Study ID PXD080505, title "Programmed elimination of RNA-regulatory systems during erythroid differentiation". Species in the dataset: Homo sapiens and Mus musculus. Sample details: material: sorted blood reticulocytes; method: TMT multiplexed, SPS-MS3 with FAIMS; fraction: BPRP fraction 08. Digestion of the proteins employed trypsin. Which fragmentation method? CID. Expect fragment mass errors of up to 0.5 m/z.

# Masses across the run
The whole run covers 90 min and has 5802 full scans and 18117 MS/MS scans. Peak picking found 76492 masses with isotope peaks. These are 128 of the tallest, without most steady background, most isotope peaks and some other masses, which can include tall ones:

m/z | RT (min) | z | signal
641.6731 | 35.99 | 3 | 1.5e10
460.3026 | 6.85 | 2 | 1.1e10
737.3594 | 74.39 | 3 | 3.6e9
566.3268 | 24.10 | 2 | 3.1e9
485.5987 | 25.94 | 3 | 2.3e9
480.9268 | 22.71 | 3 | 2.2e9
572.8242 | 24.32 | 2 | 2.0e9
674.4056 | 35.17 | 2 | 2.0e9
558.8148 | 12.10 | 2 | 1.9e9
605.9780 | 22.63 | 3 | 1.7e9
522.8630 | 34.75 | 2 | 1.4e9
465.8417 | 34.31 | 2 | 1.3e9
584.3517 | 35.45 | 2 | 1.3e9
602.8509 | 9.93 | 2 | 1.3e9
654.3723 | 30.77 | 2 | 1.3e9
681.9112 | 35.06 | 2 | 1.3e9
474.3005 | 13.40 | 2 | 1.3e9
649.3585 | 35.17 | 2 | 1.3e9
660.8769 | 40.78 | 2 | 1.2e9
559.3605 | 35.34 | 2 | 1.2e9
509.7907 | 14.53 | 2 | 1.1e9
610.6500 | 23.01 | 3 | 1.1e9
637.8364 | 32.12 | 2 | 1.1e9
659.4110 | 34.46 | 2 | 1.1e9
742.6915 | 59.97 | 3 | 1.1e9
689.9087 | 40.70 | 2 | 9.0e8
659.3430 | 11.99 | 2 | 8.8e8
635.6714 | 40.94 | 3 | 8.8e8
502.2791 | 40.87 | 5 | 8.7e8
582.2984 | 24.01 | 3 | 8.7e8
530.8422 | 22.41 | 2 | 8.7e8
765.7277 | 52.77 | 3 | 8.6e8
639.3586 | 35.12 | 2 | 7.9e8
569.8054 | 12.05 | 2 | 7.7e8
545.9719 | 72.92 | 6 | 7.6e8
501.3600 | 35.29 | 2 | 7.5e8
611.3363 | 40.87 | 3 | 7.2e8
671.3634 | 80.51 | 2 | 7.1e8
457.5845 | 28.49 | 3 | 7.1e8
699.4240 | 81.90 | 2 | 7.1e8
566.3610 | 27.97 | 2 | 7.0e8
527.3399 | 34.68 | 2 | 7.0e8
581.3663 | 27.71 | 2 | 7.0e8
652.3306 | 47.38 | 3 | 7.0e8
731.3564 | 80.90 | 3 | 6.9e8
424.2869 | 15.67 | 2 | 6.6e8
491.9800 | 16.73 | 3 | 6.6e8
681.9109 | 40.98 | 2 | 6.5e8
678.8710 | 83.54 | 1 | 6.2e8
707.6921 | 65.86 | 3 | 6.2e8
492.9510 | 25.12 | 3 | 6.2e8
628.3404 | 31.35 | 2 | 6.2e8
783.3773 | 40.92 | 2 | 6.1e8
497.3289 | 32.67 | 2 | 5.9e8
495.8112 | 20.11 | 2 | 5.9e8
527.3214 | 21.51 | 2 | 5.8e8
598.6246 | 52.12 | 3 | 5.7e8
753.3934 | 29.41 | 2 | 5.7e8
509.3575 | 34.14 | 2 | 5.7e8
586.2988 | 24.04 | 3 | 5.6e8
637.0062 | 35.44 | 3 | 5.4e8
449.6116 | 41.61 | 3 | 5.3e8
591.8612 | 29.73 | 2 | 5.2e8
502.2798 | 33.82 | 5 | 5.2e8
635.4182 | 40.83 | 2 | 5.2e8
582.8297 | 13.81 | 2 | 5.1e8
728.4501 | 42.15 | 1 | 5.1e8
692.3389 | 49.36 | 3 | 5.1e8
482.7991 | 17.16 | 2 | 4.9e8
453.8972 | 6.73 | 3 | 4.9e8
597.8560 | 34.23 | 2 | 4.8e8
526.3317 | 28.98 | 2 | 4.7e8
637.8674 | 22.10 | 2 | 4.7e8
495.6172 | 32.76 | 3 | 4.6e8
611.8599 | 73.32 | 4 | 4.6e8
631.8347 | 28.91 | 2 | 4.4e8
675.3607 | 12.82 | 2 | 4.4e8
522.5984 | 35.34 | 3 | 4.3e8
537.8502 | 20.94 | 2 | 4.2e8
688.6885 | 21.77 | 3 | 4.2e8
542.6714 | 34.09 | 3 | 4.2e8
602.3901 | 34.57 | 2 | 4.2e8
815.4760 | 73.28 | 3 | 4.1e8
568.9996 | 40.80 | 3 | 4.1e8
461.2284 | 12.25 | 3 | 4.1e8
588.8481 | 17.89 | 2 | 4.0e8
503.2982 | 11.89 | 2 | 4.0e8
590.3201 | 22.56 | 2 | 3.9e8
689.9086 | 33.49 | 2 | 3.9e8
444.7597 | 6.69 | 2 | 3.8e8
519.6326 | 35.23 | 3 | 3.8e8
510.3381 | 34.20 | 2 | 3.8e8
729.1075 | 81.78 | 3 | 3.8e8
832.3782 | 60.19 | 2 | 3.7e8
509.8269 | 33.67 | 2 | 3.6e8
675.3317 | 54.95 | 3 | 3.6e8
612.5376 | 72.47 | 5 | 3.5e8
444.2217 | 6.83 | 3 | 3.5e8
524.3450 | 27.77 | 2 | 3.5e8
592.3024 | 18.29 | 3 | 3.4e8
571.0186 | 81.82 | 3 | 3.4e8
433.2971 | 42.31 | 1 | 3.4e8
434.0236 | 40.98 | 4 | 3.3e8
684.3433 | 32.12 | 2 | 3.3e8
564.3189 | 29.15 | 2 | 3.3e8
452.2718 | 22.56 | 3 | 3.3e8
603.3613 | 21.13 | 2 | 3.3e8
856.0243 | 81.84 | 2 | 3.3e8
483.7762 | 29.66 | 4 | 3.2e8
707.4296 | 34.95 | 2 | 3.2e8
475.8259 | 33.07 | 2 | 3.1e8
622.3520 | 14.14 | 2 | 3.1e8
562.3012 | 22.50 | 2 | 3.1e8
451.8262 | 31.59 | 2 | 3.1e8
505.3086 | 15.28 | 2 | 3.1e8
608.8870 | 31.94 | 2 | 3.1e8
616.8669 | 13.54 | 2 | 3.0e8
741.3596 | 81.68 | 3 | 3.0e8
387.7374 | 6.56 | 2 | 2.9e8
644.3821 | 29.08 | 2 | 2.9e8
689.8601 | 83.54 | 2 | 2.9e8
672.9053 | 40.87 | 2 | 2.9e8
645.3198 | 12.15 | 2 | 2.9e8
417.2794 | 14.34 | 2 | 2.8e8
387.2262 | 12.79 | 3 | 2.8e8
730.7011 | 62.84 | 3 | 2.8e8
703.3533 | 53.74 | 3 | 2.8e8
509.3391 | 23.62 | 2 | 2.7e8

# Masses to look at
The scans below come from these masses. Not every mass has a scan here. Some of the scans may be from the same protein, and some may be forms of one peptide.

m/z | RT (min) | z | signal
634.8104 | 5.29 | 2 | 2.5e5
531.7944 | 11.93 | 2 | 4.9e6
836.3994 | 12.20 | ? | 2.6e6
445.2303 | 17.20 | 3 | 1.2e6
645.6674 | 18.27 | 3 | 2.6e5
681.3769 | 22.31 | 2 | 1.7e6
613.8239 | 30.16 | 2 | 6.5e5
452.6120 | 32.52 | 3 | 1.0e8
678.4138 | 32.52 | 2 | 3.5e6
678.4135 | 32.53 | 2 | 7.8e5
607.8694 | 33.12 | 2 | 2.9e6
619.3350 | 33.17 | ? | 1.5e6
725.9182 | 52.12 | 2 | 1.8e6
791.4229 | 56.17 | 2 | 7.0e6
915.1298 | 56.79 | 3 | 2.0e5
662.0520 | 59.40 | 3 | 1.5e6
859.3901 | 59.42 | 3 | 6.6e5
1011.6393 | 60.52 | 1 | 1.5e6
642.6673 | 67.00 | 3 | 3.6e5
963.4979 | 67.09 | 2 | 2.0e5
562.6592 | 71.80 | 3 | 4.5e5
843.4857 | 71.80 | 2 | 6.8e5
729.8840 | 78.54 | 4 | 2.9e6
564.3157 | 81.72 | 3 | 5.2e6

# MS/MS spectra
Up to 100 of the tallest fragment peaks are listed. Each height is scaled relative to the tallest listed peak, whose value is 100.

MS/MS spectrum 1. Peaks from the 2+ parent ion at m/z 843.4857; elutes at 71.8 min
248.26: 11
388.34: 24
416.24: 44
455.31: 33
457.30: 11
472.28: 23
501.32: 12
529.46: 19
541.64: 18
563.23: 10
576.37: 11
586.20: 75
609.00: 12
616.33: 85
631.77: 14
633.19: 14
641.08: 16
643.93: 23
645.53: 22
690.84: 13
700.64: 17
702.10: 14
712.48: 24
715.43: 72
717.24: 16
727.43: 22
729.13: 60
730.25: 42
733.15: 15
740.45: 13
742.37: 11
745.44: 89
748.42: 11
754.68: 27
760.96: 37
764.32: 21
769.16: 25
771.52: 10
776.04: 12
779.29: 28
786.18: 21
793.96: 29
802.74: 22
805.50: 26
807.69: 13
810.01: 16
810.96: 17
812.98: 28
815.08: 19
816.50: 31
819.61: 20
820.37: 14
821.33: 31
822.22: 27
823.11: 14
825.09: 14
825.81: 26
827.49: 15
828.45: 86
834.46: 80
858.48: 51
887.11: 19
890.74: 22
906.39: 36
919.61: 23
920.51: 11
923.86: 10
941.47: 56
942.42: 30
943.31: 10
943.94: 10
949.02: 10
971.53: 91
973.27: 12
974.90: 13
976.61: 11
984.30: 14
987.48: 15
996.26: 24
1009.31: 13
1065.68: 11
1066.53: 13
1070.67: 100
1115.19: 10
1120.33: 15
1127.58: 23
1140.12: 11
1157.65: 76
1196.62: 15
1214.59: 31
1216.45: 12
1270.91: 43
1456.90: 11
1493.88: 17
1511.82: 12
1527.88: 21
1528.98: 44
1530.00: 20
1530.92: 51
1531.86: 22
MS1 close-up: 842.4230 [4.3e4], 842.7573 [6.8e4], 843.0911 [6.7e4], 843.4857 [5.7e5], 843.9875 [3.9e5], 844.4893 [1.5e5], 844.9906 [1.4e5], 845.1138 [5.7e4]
Ions assigned:
472.28	y4
715.43	y7
828.45	y8
941.47	y9
1157.65	y11
1270.91	y12
700.64	y13^2
416.24	b2
529.46	b3
745.44	b5
858.48	b6
971.53	b7
1127.58	b9
1214.59	b10
1511.82	b13
455.31	y4-NH3
727.43	b5-H2O
1196.62	b10-H2O
1493.88	b13-H2O
501.32	a3
616.33	y6 or b4
1070.67	y10 or b8
834.46	precursor-H2O^2
942.42	y9+i
Leading candidate: (tmt)-GEISELLVGSPSIR
Match confidence: very high, 99%
Could also be: none
Protein: BSD domain-containing protein 1 (Bsdc1, Q80Y55)

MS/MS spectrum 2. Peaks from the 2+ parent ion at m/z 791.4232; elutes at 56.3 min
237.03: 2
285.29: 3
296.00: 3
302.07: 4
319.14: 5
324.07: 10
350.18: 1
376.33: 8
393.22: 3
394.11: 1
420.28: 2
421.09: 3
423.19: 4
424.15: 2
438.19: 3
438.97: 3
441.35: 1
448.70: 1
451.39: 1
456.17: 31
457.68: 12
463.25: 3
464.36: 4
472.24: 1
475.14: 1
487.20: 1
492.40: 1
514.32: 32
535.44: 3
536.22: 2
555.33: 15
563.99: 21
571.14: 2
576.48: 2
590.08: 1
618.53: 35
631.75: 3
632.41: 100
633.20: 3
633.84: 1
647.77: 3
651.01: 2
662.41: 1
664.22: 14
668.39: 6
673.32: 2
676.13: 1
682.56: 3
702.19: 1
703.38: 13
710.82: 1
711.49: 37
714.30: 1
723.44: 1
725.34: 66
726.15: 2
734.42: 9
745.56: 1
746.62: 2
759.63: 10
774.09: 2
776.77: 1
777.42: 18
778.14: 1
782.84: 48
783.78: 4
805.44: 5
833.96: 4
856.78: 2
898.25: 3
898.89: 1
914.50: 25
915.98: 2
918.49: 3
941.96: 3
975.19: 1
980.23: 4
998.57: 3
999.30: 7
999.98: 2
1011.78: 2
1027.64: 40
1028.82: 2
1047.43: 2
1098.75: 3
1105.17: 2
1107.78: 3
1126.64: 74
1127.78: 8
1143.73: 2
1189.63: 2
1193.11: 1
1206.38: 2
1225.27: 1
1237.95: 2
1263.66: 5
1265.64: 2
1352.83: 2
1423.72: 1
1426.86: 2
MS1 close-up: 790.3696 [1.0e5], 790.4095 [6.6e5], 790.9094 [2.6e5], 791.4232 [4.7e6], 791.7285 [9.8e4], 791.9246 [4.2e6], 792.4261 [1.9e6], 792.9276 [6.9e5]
Ions assigned:
319.14	y2
456.17	y3
555.33	y4
668.39	y5
805.44	y6
918.49	y7
393.22	b1
464.36	b2
535.44	b3
664.22	b4
777.42	b5
914.50	b6
457.68	b6^2
1027.64	b7
514.32	b7^2
1126.64	b8
563.99	b8^2
1263.66	b9
632.41	b9^2
725.34	b10^2
302.07	y2-NH3
438.19	y3-H2O
782.84	precursor-H2O^2
394.11	b1+i
1028.82	b7+i
1127.78	b8+i
Leading candidate: (tmt)-YAAELHLVHWN
Match confidence: very high, 99%
Could also be: none
Protein: Carbonic anhydrase 2 (Ca2, P00920) (or a close relative)

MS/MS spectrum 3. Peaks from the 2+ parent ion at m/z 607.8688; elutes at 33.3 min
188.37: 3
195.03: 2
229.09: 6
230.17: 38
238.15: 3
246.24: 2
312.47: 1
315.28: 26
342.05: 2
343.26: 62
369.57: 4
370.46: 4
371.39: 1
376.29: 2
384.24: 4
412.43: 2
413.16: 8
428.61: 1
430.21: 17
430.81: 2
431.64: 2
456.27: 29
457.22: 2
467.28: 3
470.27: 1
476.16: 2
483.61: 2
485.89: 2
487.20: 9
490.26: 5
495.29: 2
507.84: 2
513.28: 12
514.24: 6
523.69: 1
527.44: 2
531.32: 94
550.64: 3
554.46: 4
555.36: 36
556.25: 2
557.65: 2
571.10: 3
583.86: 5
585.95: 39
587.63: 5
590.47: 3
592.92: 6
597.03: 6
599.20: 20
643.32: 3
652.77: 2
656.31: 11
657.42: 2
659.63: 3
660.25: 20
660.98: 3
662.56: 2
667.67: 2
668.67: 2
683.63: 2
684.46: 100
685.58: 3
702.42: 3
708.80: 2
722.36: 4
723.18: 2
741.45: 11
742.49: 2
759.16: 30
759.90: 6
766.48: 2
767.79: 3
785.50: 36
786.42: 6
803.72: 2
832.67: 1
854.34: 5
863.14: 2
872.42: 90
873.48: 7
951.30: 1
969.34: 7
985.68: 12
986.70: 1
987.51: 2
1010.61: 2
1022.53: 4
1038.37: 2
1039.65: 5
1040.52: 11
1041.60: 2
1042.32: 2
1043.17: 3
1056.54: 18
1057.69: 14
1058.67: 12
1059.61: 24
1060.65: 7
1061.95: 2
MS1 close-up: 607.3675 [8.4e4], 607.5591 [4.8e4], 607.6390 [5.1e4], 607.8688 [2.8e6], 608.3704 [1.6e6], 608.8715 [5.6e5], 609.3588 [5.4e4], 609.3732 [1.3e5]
Ions assigned:
430.21	y4
531.32	y5
660.25	y6
872.42	y8
343.26	b1
456.27	b2
555.36	b3
684.46	b4
785.50	b5
1040.52	b8
229.09	y2-NH3
413.16	y4-NH3
513.28	y5-H2O
643.32	y6-NH3
854.34	y8-H2O
1022.53	b8-H2O
315.28	a1
527.44	a3
457.22	b2+i
556.25	b3+i
685.58	b4+i
786.42	b5+i
873.48	y8+i
1041.60	b8+i
Leading candidate: (tmt)-ILVETPSAR
Match confidence: very high, 99%
Could also be: none
Protein: Serine/threonine-protein kinase Chk1 (Chek1, O35280)

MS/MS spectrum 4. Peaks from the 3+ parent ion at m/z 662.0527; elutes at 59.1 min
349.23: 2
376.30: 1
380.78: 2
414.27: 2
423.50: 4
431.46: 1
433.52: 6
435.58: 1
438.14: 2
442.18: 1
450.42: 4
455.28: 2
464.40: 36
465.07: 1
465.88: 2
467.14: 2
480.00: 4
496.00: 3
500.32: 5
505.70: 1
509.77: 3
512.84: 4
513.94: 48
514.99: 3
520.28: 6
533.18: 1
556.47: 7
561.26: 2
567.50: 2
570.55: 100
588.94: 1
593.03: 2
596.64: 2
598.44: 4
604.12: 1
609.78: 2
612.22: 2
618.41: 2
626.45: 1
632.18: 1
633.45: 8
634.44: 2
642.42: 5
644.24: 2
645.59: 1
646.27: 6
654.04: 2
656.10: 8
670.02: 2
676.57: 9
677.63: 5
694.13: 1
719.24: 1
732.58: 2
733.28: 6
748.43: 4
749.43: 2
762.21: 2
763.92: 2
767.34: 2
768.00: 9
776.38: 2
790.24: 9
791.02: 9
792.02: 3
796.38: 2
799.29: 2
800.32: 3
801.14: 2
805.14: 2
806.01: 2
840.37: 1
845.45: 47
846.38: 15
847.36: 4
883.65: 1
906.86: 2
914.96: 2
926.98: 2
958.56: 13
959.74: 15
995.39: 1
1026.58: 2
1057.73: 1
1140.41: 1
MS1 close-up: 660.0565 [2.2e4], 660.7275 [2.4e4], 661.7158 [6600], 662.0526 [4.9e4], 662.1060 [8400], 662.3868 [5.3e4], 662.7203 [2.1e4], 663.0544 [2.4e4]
Ions assigned:
520.28	y3
633.45	y4
748.43	y5
845.45	y6
958.56	y7
480.00	y7^2
790.24	b4
464.40	b5^2
513.94	b6^2
570.55	b7^2
676.57	b9^2
656.10	precursor-H2O^3
634.44	y4+i
749.43	y5+i
846.38	y6+i
Leading candidate: (tmt)-FIYHHVLPDLSGK(tmt)
Match confidence: very high, 99%
Could also be: none
Protein: RIKEN cDNA 2700097O09 gene (2700097O09Rik, Q6PGK3)

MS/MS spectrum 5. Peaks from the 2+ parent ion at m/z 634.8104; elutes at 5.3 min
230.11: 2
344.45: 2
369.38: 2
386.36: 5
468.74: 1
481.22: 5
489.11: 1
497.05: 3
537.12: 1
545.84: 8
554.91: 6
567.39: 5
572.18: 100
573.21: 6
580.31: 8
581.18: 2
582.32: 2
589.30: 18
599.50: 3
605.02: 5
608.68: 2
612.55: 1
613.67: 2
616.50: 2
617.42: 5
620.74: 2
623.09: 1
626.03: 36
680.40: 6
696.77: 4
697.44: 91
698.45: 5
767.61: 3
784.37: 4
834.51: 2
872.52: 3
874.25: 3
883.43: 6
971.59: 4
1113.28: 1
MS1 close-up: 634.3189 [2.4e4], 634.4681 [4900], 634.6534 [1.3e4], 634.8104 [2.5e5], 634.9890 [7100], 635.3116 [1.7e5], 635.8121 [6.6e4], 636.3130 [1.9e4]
Ions assigned: no assignments
Leading candidate: unknown

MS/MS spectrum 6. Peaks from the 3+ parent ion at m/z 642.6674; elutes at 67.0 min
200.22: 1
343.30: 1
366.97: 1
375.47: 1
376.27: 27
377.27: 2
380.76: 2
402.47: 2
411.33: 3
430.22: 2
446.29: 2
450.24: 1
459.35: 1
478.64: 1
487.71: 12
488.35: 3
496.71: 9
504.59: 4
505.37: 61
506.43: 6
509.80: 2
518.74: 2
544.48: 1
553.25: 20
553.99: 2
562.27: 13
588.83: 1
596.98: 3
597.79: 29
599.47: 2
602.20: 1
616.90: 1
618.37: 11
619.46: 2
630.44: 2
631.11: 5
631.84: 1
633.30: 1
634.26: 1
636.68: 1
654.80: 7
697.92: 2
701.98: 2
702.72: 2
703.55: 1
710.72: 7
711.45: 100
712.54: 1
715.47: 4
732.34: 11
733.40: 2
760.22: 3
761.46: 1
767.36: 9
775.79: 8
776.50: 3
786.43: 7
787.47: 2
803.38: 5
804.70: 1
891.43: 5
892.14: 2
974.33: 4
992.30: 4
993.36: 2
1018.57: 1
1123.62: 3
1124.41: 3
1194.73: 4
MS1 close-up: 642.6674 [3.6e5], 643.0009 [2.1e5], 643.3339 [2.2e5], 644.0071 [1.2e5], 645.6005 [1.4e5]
Ions assigned:
376.27	y1
505.37	y2
618.37	y3
732.34	y4
803.38	y5
402.47	y5^2
760.22	b4
891.43	b5
992.30	b6
496.71	b6^2
1123.62	b7
562.27	b7^2
1194.73	b8
597.79	b8^2
654.80	b9^2
711.45	b10^2
715.47	y4-NH3
786.43	y5-NH3
487.71	b6-H2O^2
553.25	b7-H2O^2
377.27	y1+i
506.43	y2+i
619.46	y3+i
733.40	y4+i
787.47	y5-NH3+i
993.36	b6+i
Leading candidate: (tmt)-EQSWMTMANLEK(tmt)
Match confidence: very high, 99%
Could also be: none
Protein: DnaJ homolog subfamily C member 21 (Dnajc21, E9Q8D0)

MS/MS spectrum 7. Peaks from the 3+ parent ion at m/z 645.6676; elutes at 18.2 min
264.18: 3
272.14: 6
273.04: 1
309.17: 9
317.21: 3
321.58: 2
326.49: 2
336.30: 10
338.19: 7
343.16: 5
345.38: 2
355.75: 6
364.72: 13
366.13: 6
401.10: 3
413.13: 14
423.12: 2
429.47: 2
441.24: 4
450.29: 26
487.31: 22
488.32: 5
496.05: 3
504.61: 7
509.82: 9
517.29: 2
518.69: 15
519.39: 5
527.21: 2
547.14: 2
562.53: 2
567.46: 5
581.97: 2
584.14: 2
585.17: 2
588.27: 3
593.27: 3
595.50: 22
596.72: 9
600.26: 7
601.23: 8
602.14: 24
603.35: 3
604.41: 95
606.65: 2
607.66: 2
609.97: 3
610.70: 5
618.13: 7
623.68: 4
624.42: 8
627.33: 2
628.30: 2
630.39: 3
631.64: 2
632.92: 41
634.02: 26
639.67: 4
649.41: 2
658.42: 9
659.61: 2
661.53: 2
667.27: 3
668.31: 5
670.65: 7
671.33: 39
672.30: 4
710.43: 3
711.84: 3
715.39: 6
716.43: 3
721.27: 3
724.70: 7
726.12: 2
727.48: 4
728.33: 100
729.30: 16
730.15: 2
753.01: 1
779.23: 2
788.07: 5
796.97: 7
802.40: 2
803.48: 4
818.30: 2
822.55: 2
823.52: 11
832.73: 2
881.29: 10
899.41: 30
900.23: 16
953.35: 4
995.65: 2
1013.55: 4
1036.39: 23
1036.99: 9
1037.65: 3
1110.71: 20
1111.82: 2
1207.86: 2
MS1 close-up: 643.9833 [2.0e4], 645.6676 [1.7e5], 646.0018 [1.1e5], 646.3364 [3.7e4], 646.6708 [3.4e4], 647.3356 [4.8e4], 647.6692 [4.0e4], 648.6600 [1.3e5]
Ions assigned:
272.14	y2
343.16	y3
487.31	y5
602.14	y6
715.39	y7
802.40	y8
899.41	y9
450.29	y9^2
1013.55	y10
1110.71	y11
604.41	y12^2
632.92	y13^2
668.31	y14^2
600.26	b5
671.33	b6
336.30	b6^2
728.33	b7
364.72	b7^2
1036.39	b10
518.69	b10^2
595.50	y12-H2O^2
710.43	b7-H2O
509.82	b10-H2O^2
658.42	b13-H2O^2
823.52	b17-H2O^2
413.13	y4-NH3 or b8^2
488.32	y5+i
672.30	b6+i
716.43	y7+i
729.30	b7+i
900.23	y9+i
1111.82	y11+i
Leading candidate: (tmt)-QAGGGAGPPNPSLN(deam)GSAPR
Match confidence: high, 95%
Could also be: none
Protein: SHC-transforming protein 1 (Shc1, P98083)

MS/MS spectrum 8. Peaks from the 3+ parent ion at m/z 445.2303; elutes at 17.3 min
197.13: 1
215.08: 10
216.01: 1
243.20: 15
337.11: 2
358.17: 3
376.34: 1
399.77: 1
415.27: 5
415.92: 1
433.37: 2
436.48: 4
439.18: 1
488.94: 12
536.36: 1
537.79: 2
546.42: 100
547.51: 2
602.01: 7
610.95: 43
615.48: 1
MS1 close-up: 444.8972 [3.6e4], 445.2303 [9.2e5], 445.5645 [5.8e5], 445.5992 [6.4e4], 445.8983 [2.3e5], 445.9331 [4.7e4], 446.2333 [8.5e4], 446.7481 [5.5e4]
Ions assigned:
337.11	y3^2
415.27	y5^2
488.94	y6^2
546.42	y7^2
610.95	y8^2
243.20	b2
358.17	b3
602.01	y8-H2O^2
215.08	a2
Leading candidate: IEDFGVHC(cam)K(tmt)
Match confidence: very high, 99%
Could also be: none
Protein: COP9 signalosome complex subunit 5 (Cops5, O35864)

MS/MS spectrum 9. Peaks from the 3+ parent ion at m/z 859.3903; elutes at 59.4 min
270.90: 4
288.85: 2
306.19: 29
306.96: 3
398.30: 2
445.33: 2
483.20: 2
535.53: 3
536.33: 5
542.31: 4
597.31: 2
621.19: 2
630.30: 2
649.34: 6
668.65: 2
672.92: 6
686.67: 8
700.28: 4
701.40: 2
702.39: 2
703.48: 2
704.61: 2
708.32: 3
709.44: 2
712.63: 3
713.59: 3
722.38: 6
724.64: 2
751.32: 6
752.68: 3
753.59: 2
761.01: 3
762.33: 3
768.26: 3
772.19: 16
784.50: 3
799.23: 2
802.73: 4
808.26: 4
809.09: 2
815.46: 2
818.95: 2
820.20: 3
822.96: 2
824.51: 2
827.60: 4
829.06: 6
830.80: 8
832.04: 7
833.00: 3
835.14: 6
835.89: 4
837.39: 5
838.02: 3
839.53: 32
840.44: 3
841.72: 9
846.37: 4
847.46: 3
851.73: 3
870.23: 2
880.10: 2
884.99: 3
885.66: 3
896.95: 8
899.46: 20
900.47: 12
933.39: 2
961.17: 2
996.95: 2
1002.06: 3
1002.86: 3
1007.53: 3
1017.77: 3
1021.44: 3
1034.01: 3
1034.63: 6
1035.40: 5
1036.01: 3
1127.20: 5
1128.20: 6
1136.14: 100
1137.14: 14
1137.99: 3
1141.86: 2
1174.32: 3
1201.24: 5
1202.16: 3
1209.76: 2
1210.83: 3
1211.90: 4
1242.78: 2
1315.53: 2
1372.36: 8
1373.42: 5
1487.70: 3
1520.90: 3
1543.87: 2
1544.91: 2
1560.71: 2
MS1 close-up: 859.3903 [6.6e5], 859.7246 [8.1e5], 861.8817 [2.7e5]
Ions assigned: no assignments
Leading candidate: not identified

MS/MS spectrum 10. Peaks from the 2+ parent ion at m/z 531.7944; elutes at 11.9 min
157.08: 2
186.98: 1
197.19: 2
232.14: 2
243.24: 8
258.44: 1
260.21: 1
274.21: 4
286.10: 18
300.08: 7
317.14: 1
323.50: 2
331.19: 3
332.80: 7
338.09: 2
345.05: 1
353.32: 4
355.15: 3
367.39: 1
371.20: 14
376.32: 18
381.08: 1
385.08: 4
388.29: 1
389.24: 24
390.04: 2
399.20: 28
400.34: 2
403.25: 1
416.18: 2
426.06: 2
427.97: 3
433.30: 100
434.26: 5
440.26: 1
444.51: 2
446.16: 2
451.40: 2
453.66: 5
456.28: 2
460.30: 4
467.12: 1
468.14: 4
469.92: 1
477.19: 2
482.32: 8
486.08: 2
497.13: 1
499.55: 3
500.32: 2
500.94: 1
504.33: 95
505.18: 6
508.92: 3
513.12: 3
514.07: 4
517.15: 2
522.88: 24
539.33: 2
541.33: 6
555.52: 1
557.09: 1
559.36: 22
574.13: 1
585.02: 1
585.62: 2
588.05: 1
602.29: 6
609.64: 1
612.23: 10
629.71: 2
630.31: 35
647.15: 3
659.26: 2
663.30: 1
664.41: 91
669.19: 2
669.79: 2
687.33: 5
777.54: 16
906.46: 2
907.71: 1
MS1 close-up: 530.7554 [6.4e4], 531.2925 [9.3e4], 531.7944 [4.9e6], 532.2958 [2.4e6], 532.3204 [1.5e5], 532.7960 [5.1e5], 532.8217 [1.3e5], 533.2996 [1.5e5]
Ions assigned:
376.32	y1
433.30	y2
504.33	y3
664.41	y4
332.80	y4^2
777.54	y5
389.24	y5^2
482.32	y7^2
157.08	b2
286.10	b3
399.20	b4
559.36	b5
630.31	b6
687.33	b7
541.33	b5-H2O
612.23	b6-H2O
371.20	a4
602.29	a6
522.88	precursor-H2O^2
400.34	b4+i
434.26	y2+i
505.18	y3+i
Leading candidate: VGELC(cam)AGK(tmt)
Match confidence: very high, 99%
Could also be: none
Protein: Vinculin (Vcl, Q64727)

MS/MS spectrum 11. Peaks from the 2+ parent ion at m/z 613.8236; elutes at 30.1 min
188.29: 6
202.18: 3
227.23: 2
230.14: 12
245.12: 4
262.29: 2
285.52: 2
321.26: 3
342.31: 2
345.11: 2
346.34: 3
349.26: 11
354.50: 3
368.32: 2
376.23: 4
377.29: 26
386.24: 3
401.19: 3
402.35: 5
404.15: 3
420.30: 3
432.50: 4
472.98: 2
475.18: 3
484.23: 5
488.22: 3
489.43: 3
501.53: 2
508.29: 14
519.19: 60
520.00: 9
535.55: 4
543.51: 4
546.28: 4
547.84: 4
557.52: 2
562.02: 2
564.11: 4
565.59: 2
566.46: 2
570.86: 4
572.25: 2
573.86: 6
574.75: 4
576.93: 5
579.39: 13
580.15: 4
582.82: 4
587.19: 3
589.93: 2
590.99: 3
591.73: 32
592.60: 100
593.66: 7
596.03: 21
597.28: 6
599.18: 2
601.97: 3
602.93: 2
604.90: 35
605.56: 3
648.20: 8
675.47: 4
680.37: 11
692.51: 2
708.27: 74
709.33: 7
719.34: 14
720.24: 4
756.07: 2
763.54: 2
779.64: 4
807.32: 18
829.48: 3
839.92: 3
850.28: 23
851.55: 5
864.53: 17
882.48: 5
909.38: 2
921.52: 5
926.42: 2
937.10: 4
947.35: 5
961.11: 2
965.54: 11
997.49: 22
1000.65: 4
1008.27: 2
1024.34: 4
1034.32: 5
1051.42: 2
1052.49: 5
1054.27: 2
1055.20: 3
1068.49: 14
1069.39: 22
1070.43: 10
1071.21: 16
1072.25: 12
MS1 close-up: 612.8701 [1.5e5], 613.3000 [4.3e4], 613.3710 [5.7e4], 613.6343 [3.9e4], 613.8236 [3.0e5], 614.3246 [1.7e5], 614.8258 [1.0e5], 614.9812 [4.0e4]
Ions assigned:
420.30	y4
519.19	y5
719.34	y7
850.28	y8
377.29	b1
508.29	b2
579.39	b3
708.27	b4
807.32	b5
864.53	b6
965.54	b7
1052.49	b8
245.12	y2-NH3
349.26	a1
680.37	a4
604.90	precursor-H2O^2
520.00	y5+i
709.33	b4+i
720.24	y7+i
Leading candidate: (tmt)-FMAEVGTSR
Match confidence: very high, 99%
Could also be: none
Protein: Signal transducer and transcription activator 6 (Stat6, P52633)

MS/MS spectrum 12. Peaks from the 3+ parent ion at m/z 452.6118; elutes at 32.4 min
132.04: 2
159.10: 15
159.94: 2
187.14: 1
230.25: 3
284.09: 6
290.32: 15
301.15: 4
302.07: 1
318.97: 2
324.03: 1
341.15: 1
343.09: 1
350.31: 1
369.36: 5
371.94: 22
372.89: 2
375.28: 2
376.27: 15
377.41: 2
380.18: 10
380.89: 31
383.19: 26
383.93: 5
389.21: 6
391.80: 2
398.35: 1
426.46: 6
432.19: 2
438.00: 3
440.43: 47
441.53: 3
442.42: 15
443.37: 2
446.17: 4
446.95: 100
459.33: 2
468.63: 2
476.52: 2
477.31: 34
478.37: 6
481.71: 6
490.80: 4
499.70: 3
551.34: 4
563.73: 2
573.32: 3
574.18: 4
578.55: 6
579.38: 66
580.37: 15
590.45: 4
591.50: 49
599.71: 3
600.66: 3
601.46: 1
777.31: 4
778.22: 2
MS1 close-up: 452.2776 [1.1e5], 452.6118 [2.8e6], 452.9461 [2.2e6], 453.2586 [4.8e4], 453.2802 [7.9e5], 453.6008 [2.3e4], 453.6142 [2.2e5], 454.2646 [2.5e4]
Ions assigned:
376.27	y1
477.31	y2
591.50	y3
777.31	y4
389.21	y4^2
442.42	b2
579.38	b3
290.32	b3^2
383.19	b4^2
440.43	b5^2
490.80	b6^2
459.33	y2-H2O
573.32	y3-H2O
380.18	y4-H2O^2
551.34	a3
446.95	precursor-H2O^3
159.10	Imm-W
377.41	y1+i
443.37	b2+i
478.37	y2+i
580.37	b3+i
778.22	y4+i
Leading candidate: (tmt)-LVHWNTK(tmt)
Match confidence: very high, 99%
Could also be: none
Protein: Carbonic anhydrase 2 (Ca2, P00920)

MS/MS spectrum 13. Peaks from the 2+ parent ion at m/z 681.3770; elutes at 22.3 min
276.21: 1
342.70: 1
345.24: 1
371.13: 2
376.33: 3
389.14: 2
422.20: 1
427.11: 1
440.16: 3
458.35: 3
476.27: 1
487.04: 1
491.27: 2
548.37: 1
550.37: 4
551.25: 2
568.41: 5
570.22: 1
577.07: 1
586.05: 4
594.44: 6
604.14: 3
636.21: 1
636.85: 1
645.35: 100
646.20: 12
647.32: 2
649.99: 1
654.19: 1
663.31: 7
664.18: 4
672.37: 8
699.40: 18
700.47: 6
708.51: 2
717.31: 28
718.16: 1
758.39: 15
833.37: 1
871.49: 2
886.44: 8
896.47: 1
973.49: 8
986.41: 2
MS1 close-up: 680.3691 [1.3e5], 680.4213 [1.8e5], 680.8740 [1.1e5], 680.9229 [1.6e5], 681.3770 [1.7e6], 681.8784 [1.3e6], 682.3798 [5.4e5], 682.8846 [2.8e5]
Ions assigned: no assignments
Leading candidate: not identified

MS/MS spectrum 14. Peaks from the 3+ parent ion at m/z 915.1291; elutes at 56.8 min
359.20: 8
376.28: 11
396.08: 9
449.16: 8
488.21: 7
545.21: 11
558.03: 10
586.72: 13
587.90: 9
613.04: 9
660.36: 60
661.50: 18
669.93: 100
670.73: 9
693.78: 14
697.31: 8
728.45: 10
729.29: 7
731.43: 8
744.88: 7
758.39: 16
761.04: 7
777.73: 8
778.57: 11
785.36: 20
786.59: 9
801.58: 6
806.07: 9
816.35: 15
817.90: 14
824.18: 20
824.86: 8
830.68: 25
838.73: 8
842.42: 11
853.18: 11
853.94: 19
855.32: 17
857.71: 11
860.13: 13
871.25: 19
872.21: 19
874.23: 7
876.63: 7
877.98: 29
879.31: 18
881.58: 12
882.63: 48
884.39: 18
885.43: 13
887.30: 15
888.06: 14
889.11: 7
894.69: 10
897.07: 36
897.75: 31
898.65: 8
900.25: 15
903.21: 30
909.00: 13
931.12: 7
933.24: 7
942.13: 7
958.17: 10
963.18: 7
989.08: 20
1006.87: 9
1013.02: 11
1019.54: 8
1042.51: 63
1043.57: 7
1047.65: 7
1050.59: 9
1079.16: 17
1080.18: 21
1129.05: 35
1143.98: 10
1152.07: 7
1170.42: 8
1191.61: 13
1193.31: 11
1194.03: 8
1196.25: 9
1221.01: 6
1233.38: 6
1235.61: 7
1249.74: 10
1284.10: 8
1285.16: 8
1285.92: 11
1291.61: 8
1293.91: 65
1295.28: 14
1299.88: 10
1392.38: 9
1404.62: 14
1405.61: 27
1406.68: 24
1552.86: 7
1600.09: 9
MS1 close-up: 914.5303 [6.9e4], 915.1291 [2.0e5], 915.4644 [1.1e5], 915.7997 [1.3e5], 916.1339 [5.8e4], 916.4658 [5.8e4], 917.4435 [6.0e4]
Ions assigned:
376.28	y1
785.36	y5
882.63	y6
613.04	y8^2
669.93	y9^2
1552.86	y11
877.98	y13^2
1042.51	y16^2
1129.05	y18^2
1193.31	y19^2
359.20	b1
488.21	b2
545.21	b3
660.36	b4
731.43	b5
1191.61	b9
1405.61	b11
842.42	b6-H2O or y12^2
661.50	b4+i
1406.68	b11+i
Leading candidate: (tmt)-EEGDAEEAMVDNWRPAQPLK(tmt)
Match confidence: very high, 99%
Could also be: none
Protein: Carbonic anhydrase 2 (Ca2, P00920)

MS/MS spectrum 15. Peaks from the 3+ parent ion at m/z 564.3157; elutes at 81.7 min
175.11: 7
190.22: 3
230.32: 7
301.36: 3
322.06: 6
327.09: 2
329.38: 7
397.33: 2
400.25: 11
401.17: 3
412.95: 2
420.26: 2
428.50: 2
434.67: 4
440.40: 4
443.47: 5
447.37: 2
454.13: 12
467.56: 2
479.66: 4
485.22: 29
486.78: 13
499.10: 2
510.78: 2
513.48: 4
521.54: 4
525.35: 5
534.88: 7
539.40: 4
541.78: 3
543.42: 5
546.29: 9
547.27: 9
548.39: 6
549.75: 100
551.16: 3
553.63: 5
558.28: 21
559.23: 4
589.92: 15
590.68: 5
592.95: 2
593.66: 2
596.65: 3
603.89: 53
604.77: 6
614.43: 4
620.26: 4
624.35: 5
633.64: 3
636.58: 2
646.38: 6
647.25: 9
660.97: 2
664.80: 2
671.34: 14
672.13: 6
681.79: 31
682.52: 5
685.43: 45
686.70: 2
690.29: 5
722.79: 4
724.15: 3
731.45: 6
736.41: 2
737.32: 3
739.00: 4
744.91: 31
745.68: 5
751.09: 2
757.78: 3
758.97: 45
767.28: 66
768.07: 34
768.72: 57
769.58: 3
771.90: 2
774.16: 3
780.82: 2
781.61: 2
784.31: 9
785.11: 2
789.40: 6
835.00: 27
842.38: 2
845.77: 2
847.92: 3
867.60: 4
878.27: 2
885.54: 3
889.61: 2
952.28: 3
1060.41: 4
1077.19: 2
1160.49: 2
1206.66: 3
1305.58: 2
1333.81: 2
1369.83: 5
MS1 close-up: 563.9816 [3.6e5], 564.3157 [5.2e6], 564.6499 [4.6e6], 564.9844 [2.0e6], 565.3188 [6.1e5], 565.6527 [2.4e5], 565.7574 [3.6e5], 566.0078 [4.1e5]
Ions assigned:
175.11	y1
485.22	y3
454.13	y7^2
539.40	y9^2
589.92	y10^2
646.38	y11^2
681.79	y12^2
400.25	b2
513.48	b3
614.43	b4
671.34	b5
784.31	b6
885.54	b7
1206.66	b10
603.89	b10^2
1369.83	b11
685.43	b11^2
758.97	b12^2
690.29	y5-NH3
558.28	precursor-H2O^3
401.17	b2+i
Leading candidate: (tmt)-VALTGLTVAEYFR + a sodium ion in place of a proton (+21.982 Da) (site open)
Match confidence: high, 90%
Could also be: none
Protein: ATP synthase F(1) complex catalytic subunit beta, mitochondrial (Atp5f1b, P56480)

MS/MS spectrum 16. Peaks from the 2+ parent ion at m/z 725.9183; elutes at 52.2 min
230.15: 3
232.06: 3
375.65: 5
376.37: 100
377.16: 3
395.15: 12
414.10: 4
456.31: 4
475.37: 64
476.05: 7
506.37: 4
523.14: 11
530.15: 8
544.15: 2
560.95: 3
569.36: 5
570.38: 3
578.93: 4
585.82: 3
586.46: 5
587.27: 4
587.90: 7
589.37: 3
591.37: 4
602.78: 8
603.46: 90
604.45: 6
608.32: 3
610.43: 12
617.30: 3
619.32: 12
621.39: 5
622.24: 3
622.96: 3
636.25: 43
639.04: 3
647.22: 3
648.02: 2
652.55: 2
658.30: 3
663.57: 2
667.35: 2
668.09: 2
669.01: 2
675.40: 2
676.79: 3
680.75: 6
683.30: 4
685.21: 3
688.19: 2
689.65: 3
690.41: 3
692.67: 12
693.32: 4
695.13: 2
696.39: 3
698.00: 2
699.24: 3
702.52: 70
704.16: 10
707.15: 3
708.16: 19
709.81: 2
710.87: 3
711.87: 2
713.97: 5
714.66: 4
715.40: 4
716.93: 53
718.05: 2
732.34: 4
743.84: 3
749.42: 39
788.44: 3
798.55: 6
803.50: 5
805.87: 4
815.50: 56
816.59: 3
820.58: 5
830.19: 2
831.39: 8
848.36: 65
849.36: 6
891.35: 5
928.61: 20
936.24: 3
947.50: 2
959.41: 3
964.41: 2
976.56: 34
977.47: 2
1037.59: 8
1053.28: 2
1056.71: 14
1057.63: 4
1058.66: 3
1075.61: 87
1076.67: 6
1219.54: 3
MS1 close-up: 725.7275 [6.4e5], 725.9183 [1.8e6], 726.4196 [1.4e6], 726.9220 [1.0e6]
Ions assigned:
376.37	y1
475.37	y2
603.46	y3
702.52	y4
815.50	y5
928.61	y6
1056.71	y7
610.43	y8^2
232.06	b2
395.15	b3
523.14	b4
636.25	b5
749.42	b6
848.36	b7
976.56	b8
1075.61	b9
798.55	y5-NH3
619.32	b5-NH3
732.34	b6-NH3
831.39	b7-NH3
608.32	a5
716.93	precursor-H2O^2
604.45	y3+i
816.59	y5+i
849.36	b7+i
977.47	b8+i
1076.67	b9+i
Leading candidate: C(cam)AYQILVQVK(tmt)
Match confidence: very high, 99%
Could also be: none
Protein: Serine/threonine-protein phosphatase 5 (Ppp5c, Q60676)

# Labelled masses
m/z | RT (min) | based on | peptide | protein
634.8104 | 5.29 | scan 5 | unlabelled | -
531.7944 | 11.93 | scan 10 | VGELC(cam)AGK(tmt) | Vcl
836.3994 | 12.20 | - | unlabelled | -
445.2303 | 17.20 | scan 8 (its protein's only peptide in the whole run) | IEDFGVHC(cam)K(tmt) | Cops5 (rests on one peptide)
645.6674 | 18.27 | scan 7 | (tmt)-QAGGGAGPPNPSLN(deam)GSAPR | Shc1
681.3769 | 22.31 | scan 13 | unlabelled | -
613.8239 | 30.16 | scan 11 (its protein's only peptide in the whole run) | (tmt)-FMAEVGTSR | Stat6 (rests on one peptide)
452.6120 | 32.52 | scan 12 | (tmt)-LVHWNTK(tmt) | Ca2
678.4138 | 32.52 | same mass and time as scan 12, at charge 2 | (tmt)-LVHWNTK(tmt) | Ca2
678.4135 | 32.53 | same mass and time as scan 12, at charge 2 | (tmt)-LVHWNTK(tmt) | Ca2
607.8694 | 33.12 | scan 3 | (tmt)-ILVETPSAR | Chek1
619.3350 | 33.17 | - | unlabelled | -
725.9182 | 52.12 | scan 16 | C(cam)AYQILVQVK(tmt) | Ppp5c
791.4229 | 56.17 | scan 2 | (tmt)-YAAELHLVHWN | Ca2 (or a close relative)
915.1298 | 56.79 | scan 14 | (tmt)-EEGDAEEAMVDNWRPAQPLK(tmt) | Ca2
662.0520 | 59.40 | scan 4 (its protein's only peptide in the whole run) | (tmt)-FIYHHVLPDLSGK(tmt) | RIKEN cDNA 2700097O09 gene (Q6PGK3) (rests on one peptide)
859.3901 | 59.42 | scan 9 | unlabelled | -
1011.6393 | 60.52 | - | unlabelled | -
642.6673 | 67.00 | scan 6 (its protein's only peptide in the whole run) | (tmt)-EQSWMTMANLEK(tmt) | Dnajc21 (rests on one peptide)
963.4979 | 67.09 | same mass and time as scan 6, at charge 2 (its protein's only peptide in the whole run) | (tmt)-EQSWMTMANLEK(tmt) | Dnajc21 (rests on one peptide)
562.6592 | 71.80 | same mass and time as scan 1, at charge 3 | (tmt)-GEISELLVGSPSIR | Bsdc1
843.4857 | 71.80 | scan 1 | (tmt)-GEISELLVGSPSIR | Bsdc1
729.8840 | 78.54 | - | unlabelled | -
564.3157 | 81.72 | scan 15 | (tmt)-VALTGLTVAEYFR with a sodium ion in place of a proton (+21.982 Da) (unlocalised) | Atp5f1b

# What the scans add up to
- Scans 2, 12 and 14: 3 peptides of Carbonic anhydrase 2 (Ca2, P00920). These scans cover residues 114-126 and 232-251 of its 260 residues. 1 of the peptides could also come from a close relative.